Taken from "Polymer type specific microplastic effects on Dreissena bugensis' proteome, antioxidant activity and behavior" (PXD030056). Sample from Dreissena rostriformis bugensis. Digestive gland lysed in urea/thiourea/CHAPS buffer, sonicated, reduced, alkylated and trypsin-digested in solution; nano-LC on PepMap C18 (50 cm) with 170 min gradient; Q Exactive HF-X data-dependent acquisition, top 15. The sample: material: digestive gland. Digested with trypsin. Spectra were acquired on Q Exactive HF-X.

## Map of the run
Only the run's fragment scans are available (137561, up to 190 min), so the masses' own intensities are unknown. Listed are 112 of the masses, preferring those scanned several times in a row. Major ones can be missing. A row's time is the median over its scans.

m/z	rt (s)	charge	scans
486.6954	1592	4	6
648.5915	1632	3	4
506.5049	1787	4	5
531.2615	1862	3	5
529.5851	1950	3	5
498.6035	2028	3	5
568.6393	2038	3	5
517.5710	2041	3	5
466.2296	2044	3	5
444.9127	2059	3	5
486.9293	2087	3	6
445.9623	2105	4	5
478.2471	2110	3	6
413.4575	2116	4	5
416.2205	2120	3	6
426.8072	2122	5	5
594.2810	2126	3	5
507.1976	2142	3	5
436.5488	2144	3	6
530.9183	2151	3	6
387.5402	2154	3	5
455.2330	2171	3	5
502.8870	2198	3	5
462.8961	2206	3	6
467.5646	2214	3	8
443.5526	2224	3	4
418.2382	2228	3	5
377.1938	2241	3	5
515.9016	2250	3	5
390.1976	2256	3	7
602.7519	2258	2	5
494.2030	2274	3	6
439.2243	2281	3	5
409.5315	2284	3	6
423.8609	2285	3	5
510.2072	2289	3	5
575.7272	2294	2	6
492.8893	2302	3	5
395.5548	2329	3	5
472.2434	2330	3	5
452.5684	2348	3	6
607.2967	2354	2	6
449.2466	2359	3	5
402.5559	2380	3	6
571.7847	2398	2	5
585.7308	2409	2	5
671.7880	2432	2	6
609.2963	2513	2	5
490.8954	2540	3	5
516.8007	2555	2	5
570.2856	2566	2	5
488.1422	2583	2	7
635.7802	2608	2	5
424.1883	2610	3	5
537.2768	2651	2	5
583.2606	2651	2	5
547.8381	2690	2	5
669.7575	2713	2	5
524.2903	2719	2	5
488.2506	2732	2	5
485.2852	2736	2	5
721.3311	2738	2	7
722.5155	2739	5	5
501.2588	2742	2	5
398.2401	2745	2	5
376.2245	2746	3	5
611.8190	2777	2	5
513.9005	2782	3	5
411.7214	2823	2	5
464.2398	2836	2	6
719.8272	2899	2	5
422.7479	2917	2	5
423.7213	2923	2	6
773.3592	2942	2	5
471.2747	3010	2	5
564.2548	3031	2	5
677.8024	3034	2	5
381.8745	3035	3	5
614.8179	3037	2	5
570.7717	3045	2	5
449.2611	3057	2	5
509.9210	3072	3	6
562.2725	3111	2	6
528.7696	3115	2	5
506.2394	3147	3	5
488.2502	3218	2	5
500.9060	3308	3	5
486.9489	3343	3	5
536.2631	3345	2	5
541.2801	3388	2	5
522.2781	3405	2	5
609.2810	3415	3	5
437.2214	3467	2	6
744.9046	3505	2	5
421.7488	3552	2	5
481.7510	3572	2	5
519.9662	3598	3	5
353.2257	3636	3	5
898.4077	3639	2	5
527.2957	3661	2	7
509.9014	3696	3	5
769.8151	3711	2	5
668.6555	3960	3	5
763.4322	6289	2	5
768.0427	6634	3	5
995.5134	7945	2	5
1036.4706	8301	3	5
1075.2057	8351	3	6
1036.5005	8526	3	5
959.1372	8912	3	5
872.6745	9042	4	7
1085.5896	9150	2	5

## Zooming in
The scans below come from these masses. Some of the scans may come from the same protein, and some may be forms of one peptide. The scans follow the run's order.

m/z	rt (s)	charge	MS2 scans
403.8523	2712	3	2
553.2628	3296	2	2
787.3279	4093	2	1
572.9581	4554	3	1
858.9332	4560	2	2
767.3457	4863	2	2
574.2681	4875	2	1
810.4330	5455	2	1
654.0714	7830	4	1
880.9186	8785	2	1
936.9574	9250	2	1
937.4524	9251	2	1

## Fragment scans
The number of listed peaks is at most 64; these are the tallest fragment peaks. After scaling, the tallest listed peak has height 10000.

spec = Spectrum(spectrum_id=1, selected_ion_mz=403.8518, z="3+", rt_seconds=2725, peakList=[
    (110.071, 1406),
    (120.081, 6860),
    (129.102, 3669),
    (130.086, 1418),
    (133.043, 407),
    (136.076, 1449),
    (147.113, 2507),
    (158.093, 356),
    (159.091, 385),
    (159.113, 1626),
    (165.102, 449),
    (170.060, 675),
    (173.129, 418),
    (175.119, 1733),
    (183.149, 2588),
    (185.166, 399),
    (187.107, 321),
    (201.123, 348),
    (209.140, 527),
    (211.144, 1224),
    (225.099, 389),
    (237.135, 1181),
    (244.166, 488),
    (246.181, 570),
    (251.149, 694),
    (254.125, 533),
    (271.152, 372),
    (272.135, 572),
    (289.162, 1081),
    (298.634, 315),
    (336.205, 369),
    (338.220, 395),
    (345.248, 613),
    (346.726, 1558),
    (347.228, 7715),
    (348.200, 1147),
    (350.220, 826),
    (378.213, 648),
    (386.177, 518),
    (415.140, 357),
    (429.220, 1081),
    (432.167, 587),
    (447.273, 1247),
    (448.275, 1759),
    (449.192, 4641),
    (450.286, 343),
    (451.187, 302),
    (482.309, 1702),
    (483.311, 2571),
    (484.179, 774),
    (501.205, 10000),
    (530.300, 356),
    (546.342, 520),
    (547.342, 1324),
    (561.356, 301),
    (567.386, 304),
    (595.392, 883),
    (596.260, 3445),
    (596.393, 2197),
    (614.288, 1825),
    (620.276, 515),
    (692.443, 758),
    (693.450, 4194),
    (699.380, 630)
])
Candidate: NRDDIFC(+57.02)NR (confidence 99%)
Protein: Suppressor of G2 allele of SKP1 (DPMN_103865, A0A9D4H8V2, Dreissena polymorpha)
Annotated peaks: y1+ +R (175.119); y2+ +N (289.162); y3+ +C(+57.02) (449.192); y3++ (225.099); y4+ +F (596.260); y4++ (298.634); b2+ +NR (271.152); b3+ +D (386.177); b4+ +D (501.205); b5+ +I (614.288); y1-NH3+ (158.093); y2-NH3+ (272.135); y3-NH3+ (432.167); b2-NH3+ (254.125); b4-NH3+ (484.179); immonium F (120.081); immonium C(cam) (133.043)

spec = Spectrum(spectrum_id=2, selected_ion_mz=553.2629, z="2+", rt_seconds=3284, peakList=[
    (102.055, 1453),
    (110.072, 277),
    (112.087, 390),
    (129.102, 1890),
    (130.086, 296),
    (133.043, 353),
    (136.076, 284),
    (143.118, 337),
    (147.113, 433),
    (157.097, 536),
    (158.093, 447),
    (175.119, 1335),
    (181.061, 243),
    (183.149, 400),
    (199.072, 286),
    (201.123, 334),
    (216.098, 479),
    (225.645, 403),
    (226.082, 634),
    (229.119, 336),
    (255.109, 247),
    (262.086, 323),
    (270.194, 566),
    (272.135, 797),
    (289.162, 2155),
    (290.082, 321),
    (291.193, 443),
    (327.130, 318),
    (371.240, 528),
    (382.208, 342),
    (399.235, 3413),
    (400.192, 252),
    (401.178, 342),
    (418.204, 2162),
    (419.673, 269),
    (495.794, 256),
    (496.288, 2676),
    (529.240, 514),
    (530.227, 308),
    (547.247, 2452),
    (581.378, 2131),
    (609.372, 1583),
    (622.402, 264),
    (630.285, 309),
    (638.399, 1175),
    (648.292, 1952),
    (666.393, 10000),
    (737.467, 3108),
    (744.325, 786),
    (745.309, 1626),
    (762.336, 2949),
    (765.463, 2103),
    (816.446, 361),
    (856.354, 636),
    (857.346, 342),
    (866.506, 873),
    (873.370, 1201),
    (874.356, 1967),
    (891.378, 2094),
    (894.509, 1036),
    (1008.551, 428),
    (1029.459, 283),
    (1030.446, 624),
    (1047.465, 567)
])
Candidate: C(+57.02)EAEIDLQK (confidence 40%); else DRGAERMDR (confidence 25%); else something unlisted (confidence 35%)
Protein: Suppressor of G2 allele of SKP1 (DPMN_103865, A0A9D4H8V2, Dreissena polymorpha), if the peptide is right
Annotated peaks, taking the likeliest candidate: y1+ +K (147.113); y7+ (816.446); b2+ +C(+57.02)E (290.082); y1-H2O+ (129.102); y1-NH3+ (130.086); a1+ (133.043); a2+ (262.086); immonium E (102.055)

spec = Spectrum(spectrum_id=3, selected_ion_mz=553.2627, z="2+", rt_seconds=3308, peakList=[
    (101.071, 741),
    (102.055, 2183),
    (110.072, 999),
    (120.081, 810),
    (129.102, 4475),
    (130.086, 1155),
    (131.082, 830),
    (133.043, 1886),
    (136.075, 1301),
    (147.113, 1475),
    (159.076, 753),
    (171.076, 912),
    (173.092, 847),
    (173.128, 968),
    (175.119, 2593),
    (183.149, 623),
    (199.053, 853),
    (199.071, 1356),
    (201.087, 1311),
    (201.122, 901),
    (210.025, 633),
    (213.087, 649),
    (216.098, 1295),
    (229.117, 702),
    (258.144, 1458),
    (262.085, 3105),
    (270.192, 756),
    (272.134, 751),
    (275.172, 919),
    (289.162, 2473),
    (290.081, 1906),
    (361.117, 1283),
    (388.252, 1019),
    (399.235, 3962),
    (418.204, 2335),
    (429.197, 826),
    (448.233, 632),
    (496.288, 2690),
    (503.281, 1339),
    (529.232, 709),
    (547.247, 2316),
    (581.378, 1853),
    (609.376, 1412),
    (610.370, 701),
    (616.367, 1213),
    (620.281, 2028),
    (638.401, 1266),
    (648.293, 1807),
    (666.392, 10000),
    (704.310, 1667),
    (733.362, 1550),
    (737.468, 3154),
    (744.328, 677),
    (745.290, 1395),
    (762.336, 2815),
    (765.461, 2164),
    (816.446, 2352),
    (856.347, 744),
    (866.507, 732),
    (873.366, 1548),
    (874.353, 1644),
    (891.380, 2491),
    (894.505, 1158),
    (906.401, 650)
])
Candidate: C(+57.02)EAEIDLQK (confidence 99%)
Protein: Suppressor of G2 allele of SKP1 (DPMN_103865, A0A9D4H8V2, Dreissena polymorpha)
Annotated peaks: y1+ +K (147.113); y2+ +Q (275.172); y3+ +L (388.252); y4+ +D (503.281); y5+ +I (616.367); y7+ +AE (816.446); b2+ +C(+57.02)E (290.081); b3+ +A (361.117); y1-H2O+ (129.102); y1-NH3+ (130.086); y2-NH3+ (258.144); a1+ (133.043); a2+ (262.085); immonium Q (101.071); immonium E (102.055)

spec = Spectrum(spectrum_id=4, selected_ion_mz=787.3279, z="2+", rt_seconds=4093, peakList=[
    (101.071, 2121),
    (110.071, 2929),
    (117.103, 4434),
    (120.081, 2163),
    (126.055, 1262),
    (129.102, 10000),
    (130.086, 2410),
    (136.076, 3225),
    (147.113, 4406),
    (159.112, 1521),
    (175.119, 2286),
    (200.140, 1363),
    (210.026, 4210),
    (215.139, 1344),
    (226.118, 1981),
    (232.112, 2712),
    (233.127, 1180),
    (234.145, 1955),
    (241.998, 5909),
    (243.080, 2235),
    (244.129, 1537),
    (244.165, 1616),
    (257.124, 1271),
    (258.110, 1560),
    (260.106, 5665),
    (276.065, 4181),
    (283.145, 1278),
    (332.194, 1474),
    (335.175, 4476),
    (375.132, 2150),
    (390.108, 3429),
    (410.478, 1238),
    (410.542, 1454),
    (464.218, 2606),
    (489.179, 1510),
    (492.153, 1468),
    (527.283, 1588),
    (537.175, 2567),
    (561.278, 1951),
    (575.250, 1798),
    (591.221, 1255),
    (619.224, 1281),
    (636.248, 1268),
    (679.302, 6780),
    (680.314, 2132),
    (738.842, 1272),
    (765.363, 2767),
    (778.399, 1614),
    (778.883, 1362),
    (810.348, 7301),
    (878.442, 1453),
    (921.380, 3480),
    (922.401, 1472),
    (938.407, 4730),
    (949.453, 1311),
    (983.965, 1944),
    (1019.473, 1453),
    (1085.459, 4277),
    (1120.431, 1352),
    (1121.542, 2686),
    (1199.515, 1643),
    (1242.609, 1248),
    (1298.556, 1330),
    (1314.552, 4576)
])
Candidate: VC(+57.02)DNFQMSQEGMK (confidence 99%)
Protein: TBC1 domain family member 15 (DPMN_040920, A0A9D4CYG3, Dreissena polymorpha)
Annotated peaks: y1+ +K (147.113); y3+ +GM (335.175); y4+ +E (464.218); y6+ +SQ (679.302); y7+ +M (810.348); y8+ +Q (938.407); y9+ +F (1085.459); y10+ +N (1199.515); y11+ +D (1314.552); b2+ +VC(+57.02) (260.106); b3+ +D (375.132); b4+ +N (489.179); b5+ +F (636.248); y1-H2O+ (129.102); y1-NH3+ (130.086); y5-NH3+ (575.250); y8-NH3+ (921.380); b5-NH3+ (619.224); a2+ (232.112); internal C(+57.02)DN (390.108); internal C(+57.02)DNF (537.175); immonium Q (101.071); immonium F (120.081)

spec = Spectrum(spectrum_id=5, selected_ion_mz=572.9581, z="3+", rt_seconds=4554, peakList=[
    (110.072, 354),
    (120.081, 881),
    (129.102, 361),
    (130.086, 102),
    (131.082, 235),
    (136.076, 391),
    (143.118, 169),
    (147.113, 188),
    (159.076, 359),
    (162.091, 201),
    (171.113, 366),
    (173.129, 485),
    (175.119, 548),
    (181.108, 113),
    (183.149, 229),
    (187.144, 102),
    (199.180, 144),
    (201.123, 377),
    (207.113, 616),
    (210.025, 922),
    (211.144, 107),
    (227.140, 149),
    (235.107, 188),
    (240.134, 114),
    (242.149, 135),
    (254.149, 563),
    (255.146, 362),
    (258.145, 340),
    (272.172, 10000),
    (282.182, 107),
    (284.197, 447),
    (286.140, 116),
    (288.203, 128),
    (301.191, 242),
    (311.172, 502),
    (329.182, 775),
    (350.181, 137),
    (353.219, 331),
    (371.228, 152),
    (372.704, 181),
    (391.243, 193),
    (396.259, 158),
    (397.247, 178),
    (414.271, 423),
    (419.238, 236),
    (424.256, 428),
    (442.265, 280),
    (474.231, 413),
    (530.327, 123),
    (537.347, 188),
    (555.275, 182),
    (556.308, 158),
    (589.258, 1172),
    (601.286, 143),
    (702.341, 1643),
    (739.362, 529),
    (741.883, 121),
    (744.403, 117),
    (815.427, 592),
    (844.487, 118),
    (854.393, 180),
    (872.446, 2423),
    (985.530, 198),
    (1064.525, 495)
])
Candidate: FSPLAHPIDPSASSYK (confidence 90%)
Protein: Suppressor of G2 allele of SKP1 (DPMN_103865, A0A9D4H8V2, Dreissena polymorpha)
Annotated peaks: y1+ +K (147.113); y5+ (555.275); y7+ +PS (739.362); y8+ +D (854.393); y10+ +PI (1064.525); y14++ (741.883); b2+ +FS (235.107); y1-H2O+ (129.102); y1-NH3+ (130.086); a2+ (207.113); immonium H (110.072); immonium F (120.081); immonium Y (136.076)

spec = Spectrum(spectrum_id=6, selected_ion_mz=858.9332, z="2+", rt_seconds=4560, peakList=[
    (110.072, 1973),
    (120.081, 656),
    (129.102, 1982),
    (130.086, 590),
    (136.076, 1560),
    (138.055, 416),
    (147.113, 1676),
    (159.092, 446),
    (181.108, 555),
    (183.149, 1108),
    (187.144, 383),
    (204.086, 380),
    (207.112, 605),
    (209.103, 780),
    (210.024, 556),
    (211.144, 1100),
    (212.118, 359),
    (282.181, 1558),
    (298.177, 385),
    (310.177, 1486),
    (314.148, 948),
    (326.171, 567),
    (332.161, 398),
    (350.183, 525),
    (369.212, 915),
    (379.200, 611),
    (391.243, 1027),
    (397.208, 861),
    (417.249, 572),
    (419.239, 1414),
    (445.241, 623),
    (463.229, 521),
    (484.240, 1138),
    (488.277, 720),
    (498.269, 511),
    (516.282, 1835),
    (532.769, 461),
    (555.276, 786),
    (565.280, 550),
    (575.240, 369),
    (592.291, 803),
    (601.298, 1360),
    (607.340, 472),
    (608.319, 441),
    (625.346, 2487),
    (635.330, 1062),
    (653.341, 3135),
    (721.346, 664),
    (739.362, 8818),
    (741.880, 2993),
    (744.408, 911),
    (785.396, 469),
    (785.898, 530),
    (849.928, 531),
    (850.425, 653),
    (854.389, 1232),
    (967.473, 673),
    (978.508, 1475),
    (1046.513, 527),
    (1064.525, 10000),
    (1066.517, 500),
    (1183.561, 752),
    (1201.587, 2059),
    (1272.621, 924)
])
The same neutral mass as scan 5, at another charge and at about the same time. Recurring here: scan 5's y1+, y5+, y7+, y8+, y10+ and y14++.
Candidate: FSPLAHPIDPSASSYK (confidence 99%)
Protein: Suppressor of G2 allele of SKP1 (DPMN_103865, A0A9D4H8V2, Dreissena polymorpha)
Annotated peaks: y1+ +K (147.113); y2+ +Y (310.177); y3+ +S (397.208); y4+ +S (484.240); y5+ +A (555.276); y7+ +PS (739.362); y8+ +D (854.389); y9+ +I (967.473); y10+ +P (1064.525); y10++ (532.769); y11+ +H (1201.587); y11++ (601.298); y12+ +A (1272.621); y14++ +PL (741.880); y15++ +S (785.396); b3+ +FSP (332.161); b4+ +L (445.241); b5+ +A (516.282); b6+ +H (653.341); b9+ +PID (978.508); y1-H2O+ (129.102); y1-NH3+ (130.086); y3-H2O+ (379.200); y7-H2O+ (721.346); y10-H2O+ (1046.513); y11-H2O+ (1183.561); y11-H2O++ (592.291); b3-H2O+ (314.148); b5-H2O+ (498.269); b6-H2O+ (635.330); b12-H2O++ (608.319); a2+ (207.112); a4+ (417.249); a6+ (625.346); precursor-H2O++ (849.928); precursor-NH3++ (850.425); internal AH-CO (181.108); internal PL-CO (183.149); internal AH (209.103); internal PL (211.144); internal PLA (282.181); internal SPL (298.177); internal PID (326.171); internal SPLA (369.212); internal PLAH (419.239); internal HPID (463.229); immonium H (110.072); immonium F (120.081); immonium Y (136.076); y15++ 13C (785.898)

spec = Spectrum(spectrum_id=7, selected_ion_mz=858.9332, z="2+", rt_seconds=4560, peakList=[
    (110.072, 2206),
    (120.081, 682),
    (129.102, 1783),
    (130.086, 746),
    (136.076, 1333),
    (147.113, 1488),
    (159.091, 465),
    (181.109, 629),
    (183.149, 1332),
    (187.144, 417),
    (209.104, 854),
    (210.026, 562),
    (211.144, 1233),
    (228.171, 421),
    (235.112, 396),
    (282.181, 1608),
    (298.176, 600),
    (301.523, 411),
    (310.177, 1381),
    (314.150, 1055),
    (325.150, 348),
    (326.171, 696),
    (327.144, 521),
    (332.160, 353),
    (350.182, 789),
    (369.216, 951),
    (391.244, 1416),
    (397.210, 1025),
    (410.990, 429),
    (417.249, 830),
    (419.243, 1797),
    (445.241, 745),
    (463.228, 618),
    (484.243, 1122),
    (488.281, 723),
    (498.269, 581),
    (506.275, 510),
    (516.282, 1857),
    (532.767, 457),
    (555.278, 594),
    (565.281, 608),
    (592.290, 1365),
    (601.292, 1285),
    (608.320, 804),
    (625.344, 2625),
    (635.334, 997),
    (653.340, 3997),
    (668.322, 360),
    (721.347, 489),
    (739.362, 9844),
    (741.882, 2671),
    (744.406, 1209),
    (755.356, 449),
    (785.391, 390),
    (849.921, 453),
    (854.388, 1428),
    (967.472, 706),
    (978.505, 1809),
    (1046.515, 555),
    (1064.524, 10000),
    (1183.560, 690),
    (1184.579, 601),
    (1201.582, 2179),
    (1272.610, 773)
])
Same precursor as scan 6 and at about the same time. Shared peaks include scan 6's y9+, y10+, y10++, y11+, y11++, y12+, y14++ and y15++.
Candidate: FSPLAHPIDPSASSYK (confidence 99%)
Protein: Suppressor of G2 allele of SKP1 (DPMN_103865, A0A9D4H8V2, Dreissena polymorpha)
Annotated peaks: y1+ +K (147.113); y2+ +Y (310.177); y3+ +S (397.210); y4+ +S (484.243); y5+ +A (555.278); y7+ +PS (739.362); y8+ +D (854.388); y9+ +I (967.472); y10+ +P (1064.524); y10++ (532.767); y11+ +H (1201.582); y11++ (601.292); y12+ +A (1272.610); y14++ +PL (741.882); y15++ +S (785.391); b3+ +FSP (332.160); b4+ +L (445.241); b5+ +A (516.282); b6+ +H (653.340); b9+ +PID (978.505); y1-H2O+ (129.102); y1-NH3+ (130.086); y7-H2O+ (721.347); y10-H2O+ (1046.515); y11-H2O++ (592.290); b3-H2O+ (314.150); b5-H2O+ (498.269); b6-H2O+ (635.334); a4+ (417.249); a6+ (625.344); precursor-H2O++ (849.921); internal AH-CO (181.109); internal PL-CO (183.149); internal AH (209.104); internal PL (211.144); internal PLA (282.181); internal SPL (298.176); internal PID (326.171); internal SPLA (369.216); internal PLAH (419.243); internal HPID (463.228); immonium H (110.072); immonium F (120.081); immonium Y (136.076)

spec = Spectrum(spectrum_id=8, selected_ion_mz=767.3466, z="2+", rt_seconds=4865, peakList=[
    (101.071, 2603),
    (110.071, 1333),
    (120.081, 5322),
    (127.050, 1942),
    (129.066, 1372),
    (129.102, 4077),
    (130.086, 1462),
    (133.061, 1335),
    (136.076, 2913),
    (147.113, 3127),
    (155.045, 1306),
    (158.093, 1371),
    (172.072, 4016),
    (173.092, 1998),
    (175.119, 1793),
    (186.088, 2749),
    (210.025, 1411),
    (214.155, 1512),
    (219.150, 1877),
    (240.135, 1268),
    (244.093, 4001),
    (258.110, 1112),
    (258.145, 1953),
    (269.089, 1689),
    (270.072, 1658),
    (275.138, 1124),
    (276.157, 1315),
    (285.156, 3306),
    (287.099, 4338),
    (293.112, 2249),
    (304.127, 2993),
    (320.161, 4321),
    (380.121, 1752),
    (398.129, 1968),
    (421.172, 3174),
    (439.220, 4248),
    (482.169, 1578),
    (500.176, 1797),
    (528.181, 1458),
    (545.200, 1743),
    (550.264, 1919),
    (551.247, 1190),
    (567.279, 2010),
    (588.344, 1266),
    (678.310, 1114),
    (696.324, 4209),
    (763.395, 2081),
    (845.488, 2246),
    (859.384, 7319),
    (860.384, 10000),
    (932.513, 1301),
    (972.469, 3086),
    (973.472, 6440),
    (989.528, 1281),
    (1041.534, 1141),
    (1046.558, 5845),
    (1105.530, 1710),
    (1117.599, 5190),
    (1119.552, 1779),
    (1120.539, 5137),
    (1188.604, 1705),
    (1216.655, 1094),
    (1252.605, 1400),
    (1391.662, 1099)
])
Candidate: GNDQFIYEQYEK (confidence 99%)
Protein: Suppressor of G2 allele of SKP1 (DPMN_103865, A0A9D4H8V2, Dreissena polymorpha)
Annotated peaks: y1+ +K (147.113); y2+ +E (276.157); y3+ +Y (439.220); y4+ +Q (567.279); y5+ +E (696.324); y6+ +Y (859.384); y7+ +I (972.469); b2+ +GN (172.072); b3+ +D (287.099); y1-H2O+ (129.102); y1-NH3+ (130.086); y2-H2O+ (258.145); y5-H2O+ (678.310); b2-NH3+ (155.045); b3-H2O+ (269.089); b3-NH3+ (270.072); b4-NH3+ (398.129); b5-NH3+ (545.200); internal YEQ (421.172); immonium Q (101.071); immonium F (120.081); immonium Y (136.076)

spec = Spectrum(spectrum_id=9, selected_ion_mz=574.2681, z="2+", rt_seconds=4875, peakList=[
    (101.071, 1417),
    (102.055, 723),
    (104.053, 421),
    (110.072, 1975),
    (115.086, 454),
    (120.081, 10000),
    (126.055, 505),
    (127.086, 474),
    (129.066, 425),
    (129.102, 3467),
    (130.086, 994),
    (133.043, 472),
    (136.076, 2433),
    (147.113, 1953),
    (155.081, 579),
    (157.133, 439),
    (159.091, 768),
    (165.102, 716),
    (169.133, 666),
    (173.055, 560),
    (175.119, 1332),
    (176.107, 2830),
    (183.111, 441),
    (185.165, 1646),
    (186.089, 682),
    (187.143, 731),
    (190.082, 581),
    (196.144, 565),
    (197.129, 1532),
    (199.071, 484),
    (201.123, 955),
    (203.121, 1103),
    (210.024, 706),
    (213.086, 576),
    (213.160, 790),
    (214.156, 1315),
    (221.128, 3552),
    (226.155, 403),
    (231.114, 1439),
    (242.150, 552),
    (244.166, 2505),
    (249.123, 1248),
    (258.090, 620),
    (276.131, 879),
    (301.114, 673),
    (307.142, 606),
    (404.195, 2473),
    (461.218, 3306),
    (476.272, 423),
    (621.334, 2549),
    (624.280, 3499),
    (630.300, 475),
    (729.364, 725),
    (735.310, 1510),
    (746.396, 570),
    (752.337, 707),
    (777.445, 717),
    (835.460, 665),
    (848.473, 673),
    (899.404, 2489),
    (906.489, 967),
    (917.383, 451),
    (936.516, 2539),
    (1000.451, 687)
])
Candidate: FTFQYGPC(+57.02)K (confidence 99%)
Protein: Aminotransferase class I/classII large domain-containing protein (DPMN_061346, A0A9D4C6U5, Dreissena polymorpha)
Annotated peaks: y1+ +K (147.113); y2+ +C(+57.02) (307.142); y3+ +P (404.195); y4+ +G (461.218); y4++ (231.114); y5+ +Y (624.280); y6+ +Q (752.337); y7+ +F (899.404); y8+ +T (1000.451); b2+ +FT (249.123); y1-H2O+ (129.102); y1-NH3+ (130.086); y6-NH3+ (735.310); a2+ (221.128); internal GP-CO (127.086); internal GP (155.081); internal PC(+57.02) (258.090); internal FQ (276.131); immonium Q (101.071); immonium F (120.081); immonium C(cam) (133.043); immonium Y (136.076)

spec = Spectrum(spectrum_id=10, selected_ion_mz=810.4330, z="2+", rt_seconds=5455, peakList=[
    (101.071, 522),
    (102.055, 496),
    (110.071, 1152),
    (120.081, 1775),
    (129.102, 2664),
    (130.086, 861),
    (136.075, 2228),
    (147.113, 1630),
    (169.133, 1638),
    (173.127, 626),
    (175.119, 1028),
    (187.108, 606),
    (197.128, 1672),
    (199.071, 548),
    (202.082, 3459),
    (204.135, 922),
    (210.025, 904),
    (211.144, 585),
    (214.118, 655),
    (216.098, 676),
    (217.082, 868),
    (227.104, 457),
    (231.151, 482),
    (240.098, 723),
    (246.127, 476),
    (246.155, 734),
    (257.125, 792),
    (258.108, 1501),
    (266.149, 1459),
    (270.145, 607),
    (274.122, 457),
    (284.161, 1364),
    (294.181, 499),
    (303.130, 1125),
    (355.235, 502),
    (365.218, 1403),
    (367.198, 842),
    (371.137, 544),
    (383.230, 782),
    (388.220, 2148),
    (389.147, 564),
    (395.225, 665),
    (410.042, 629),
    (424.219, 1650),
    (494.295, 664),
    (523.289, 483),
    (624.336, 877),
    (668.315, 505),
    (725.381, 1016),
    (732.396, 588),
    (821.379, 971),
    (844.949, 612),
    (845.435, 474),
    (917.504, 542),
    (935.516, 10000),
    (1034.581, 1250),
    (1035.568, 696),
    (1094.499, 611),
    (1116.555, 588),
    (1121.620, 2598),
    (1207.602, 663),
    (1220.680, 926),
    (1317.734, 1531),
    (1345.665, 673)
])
Candidate: SNTPVSVPLTTVGYGK (confidence 99%)
Protein: TBC1 domain family member 15 (DPMN_040920, A0A9D4CYG3, Dreissena polymorpha)
Annotated peaks: y1+ +K (147.113); y2+ +G (204.135); y3+ +Y (367.198); y4+ +G (424.219); y5+ +V (523.289); y6+ +T (624.336); y7+ +T (725.381); y9+ +PL (935.516); y10+ +V (1034.581); y11+ +S (1121.620); y12+ +V (1220.680); y13+ +P (1317.734); b2+ +SN (202.082); b3+ +T (303.130); y1-H2O+ (129.102); y1-NH3+ (130.086); y2-NH3+ (187.108); y9-H2O+ (917.504); b7-NH3+ (668.315); internal PV-CO (169.133); internal PV (197.128); internal PL (211.144); internal NT (216.098); internal PVS-H2O (266.149); internal PVS (284.161); internal PVSV (383.230); immonium Y (136.075)

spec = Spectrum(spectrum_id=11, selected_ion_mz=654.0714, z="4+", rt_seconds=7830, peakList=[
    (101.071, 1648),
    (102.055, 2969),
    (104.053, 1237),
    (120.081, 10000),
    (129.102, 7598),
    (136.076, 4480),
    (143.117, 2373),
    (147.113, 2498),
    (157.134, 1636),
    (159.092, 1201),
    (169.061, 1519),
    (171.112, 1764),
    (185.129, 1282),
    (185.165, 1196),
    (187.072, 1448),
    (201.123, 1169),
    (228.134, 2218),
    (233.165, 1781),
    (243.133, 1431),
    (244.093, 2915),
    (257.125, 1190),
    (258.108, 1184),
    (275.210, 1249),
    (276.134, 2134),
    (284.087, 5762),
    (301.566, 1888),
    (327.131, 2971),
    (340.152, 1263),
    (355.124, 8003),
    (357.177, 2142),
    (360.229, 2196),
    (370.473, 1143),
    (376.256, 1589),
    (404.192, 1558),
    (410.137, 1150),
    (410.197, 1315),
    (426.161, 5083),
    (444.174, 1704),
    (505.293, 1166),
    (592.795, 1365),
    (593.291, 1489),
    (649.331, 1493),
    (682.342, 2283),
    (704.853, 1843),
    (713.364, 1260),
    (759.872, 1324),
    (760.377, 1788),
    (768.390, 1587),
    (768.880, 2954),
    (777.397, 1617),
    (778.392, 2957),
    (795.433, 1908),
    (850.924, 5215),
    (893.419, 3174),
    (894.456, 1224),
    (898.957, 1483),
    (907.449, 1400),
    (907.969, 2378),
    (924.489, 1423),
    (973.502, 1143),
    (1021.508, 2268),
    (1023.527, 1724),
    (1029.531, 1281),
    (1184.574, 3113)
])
Candidate: EGDAALNELFQQIYKDGTDETKK (confidence 99%)
Protein: Suppressor of G2 allele of SKP1 (DPMN_103865, A0A9D4H8V2, Dreissena polymorpha)
Annotated peaks: y1+ +K (147.113); y2+ +K (275.210); y3+ +T (376.256); y4+ +E (505.293); y7+ +GTD (778.392); y8+ +D (893.419); y9+ +K (1021.508); y10+ +Y (1184.574); y10++ (592.795); y11++ +I (649.331); y12++ +Q (713.364); y13++ +Q (777.397); y14++ +F (850.924); b2+ +EG (187.072); b5+ +DAA (444.174); y1-H2O+ (129.102); y7-H2O+ (760.377); y12-NH3++ (704.853); y13-H2O++ (768.390); y13-NH3++ (768.880); y15-NH3++ (898.957); b2-H2O+ (169.061); b3-H2O+ (284.087); b4-H2O+ (355.124); b5-H2O+ (426.161); a1+ (102.055); internal AL-CO (157.134); internal AL (185.129); internal LN (228.134); internal EL (243.133); internal NE (244.093); internal QQ (257.125); internal DAA (258.108); internal FQ (276.134); internal LNE (357.177); internal FQQ (404.192); immonium Q (101.071); immonium F (120.081); immonium Y (136.076); y10++ 13C (593.291)

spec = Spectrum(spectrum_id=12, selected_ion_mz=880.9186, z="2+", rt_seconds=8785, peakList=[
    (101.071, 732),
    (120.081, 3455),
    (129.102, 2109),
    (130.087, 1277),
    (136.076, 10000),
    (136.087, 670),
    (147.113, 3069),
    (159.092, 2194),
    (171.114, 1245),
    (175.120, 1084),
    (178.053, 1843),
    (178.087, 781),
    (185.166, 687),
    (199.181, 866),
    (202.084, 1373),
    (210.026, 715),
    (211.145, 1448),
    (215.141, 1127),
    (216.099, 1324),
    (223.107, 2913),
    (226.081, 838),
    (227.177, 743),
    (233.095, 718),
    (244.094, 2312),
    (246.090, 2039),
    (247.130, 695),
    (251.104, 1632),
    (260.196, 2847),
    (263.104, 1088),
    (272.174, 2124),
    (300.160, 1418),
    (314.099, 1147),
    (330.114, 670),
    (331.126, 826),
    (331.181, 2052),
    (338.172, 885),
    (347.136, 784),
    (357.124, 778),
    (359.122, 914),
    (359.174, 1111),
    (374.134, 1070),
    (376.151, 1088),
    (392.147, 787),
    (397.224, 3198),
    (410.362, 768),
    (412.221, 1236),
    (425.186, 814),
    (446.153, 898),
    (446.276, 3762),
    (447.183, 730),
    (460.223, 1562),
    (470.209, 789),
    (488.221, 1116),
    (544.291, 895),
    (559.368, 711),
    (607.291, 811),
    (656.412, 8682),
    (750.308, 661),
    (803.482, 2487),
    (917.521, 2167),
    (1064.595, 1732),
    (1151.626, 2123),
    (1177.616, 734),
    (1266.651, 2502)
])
Candidate: YSDEDSFNFPLWIK (confidence 90%)
Protein: Suppressor of G2 allele of SKP1 (DPMN_103865, A0A9D4H8V2, Dreissena polymorpha)
Annotated peaks: y1+ +K (147.113); y2+ +I (260.196); y3+ +W (446.276); y5+ +PL (656.412); y6+ +F (803.482); y7+ +N (917.521); y8+ +F (1064.595); y9+ +S (1151.626); y10+ +D (1266.651); b2+ +YS (251.104); y1-H2O+ (129.102); y1-NH3+ (130.087); b2-H2O+ (233.095); a2+ (223.107); internal PL (211.145); internal NFP (359.174); internal PLW (397.224); internal FPLW (544.291); immonium F (120.081); immonium Y (136.076); immonium W (159.092)

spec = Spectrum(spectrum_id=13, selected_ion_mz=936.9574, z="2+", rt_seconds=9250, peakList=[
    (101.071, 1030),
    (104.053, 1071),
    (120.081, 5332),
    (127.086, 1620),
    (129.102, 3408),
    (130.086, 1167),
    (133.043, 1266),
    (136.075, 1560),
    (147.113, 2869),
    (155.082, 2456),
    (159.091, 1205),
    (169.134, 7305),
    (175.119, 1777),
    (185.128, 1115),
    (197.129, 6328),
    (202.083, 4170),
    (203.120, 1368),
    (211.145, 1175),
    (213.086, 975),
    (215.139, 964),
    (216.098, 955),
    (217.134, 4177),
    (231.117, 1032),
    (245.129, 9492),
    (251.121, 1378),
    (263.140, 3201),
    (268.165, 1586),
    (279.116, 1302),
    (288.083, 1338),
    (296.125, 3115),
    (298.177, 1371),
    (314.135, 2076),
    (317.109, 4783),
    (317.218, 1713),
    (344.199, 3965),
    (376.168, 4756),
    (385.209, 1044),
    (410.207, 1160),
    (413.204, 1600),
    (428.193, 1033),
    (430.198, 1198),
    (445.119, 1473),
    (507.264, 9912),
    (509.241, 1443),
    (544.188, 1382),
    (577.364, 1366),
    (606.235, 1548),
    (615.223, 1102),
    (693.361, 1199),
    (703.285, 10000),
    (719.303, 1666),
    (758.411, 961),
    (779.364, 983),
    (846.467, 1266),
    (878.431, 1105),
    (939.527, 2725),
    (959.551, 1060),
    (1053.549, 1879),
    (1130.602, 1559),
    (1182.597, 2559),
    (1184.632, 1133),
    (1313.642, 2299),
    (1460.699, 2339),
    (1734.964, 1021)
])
Candidate: DTPVFMEDPTYFIAVK (confidence 99%)
Protein: Aminotransferase class I/classII large domain-containing protein (DPMN_061346, A0A9D4C6U5, Dreissena polymorpha)
Annotated peaks: y1+ +K (147.113); y3+ +AV (317.218); y5+ +FI (577.364); y9+ (1053.549); y10+ +E (1182.597); y11+ +M (1313.642); y12+ +F (1460.699); b3+ +DTP (314.135); b4+ +V (413.204); y1-H2O+ (129.102); y1-NH3+ (130.086); b3-H2O+ (296.125); a4+ (385.209); internal TPV (298.177); internal PVF (344.199); internal PTYF (509.241); internal PTYFIA (693.361); internal PVFMED (719.303); immonium M (104.053); immonium F (120.081); immonium Y (136.075)

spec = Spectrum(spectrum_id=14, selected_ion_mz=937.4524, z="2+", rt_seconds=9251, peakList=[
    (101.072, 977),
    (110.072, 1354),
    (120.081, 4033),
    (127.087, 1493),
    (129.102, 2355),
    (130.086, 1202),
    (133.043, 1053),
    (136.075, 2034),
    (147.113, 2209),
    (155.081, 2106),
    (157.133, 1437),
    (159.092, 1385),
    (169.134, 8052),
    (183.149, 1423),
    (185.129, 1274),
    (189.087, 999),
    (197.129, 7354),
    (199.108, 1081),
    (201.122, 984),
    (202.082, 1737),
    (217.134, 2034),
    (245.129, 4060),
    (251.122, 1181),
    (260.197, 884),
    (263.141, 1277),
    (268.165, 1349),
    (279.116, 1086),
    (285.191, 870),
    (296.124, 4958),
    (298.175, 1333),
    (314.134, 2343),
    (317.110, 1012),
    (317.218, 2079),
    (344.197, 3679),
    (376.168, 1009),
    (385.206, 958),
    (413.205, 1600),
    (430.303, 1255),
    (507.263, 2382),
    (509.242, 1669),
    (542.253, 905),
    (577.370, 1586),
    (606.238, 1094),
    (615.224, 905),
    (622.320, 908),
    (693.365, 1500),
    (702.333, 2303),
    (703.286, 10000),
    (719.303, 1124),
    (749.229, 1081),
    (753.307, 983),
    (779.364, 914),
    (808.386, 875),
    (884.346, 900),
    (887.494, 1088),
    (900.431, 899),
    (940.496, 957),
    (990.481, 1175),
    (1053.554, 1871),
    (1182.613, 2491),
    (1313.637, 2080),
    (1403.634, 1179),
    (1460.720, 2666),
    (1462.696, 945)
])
Candidate: DTPVFMEDPTYFIAVK as its M+1 isotope (confidence 90%)
Protein: Aminotransferase class I/classII large domain-containing protein (DPMN_061346, A0A9D4C6U5, Dreissena polymorpha)
Annotated peaks: y1+ +K (147.113); y3+ +AV (317.218); y4+ +I (430.303); y5+ +F (577.370); y9+ (1053.554); y10+ +E (1182.613); y11+ +M (1313.637); y12+ +F (1460.720); b3+ +DTP (314.134); b4+ +V (413.205); y1-H2O+ (129.102); y1-NH3+ (130.086); b3-H2O+ (296.124); b5-H2O+ (542.253); a2+ (189.087); a4+ (385.206); internal TPV (298.175); internal PVF (344.197); internal PTYF (509.242); internal PTYFI (622.320); internal PVFMED (719.303); immonium F (120.081); immonium Y (136.075)

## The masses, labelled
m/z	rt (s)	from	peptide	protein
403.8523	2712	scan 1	NRDDIFC(+57.02)NR	Suppressor of G2 allele of SKP1 (A0A9D4H8V2)
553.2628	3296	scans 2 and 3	C(+57.02)EAEIDLQK	Suppressor of G2 allele of SKP1 (A0A9D4H8V2)
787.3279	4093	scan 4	VC(+57.02)DNFQMSQEGMK	TBC1 domain family member 15 (A0A9D4CYG3)
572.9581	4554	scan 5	FSPLAHPIDPSASSYK	Suppressor of G2 allele of SKP1 (A0A9D4H8V2)
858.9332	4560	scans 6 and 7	FSPLAHPIDPSASSYK	Suppressor of G2 allele of SKP1 (A0A9D4H8V2)
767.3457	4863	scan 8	GNDQFIYEQYEK	Suppressor of G2 allele of SKP1 (A0A9D4H8V2)
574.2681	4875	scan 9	FTFQYGPC(+57.02)K	Aminotransferase class I/classII large domain-containing protein (A0A9D4C6U5)
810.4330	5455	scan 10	SNTPVSVPLTTVGYGK	TBC1 domain family member 15 (A0A9D4CYG3)
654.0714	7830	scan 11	EGDAALNELFQQIYKDGTDETKK	Suppressor of G2 allele of SKP1 (A0A9D4H8V2)
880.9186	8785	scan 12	YSDEDSFNFPLWIK	Suppressor of G2 allele of SKP1 (A0A9D4H8V2)
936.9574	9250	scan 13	DTPVFMEDPTYFIAVK	Aminotransferase class I/classII large domain-containing protein (A0A9D4C6U5)
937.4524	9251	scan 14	DTPVFMEDPTYFIAVK as its M+1 isotope	Aminotransferase class I/classII large domain-containing protein (A0A9D4C6U5)

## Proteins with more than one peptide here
- Scans 1, 3, 5, 6, 7, 8, 11 and 12: 6 peptides of Suppressor of G2 allele of SKP1 (DPMN_103865, A0A9D4H8V2, Dreissena polymorpha). These scans cover residues 9-20, 34-42, 99-112, 114-122, 211-226 and 294-316 of its 357 residues. Scan 2 may belong here too.
- Scans 4 and 10: 2 peptides of TBC1 domain family member 15 (DPMN_040920, A0A9D4CYG3, Dreissena polymorpha). These scans cover residues 432-444 and 611-626 of its 670 residues.
- Scans 9, 13 and 14: 2 peptides of Aminotransferase class I/classII large domain-containing protein (DPMN_061346, A0A9D4C6U5, Dreissena polymorpha). These scans cover residues 65-73 and 120-135 of its 425 residues.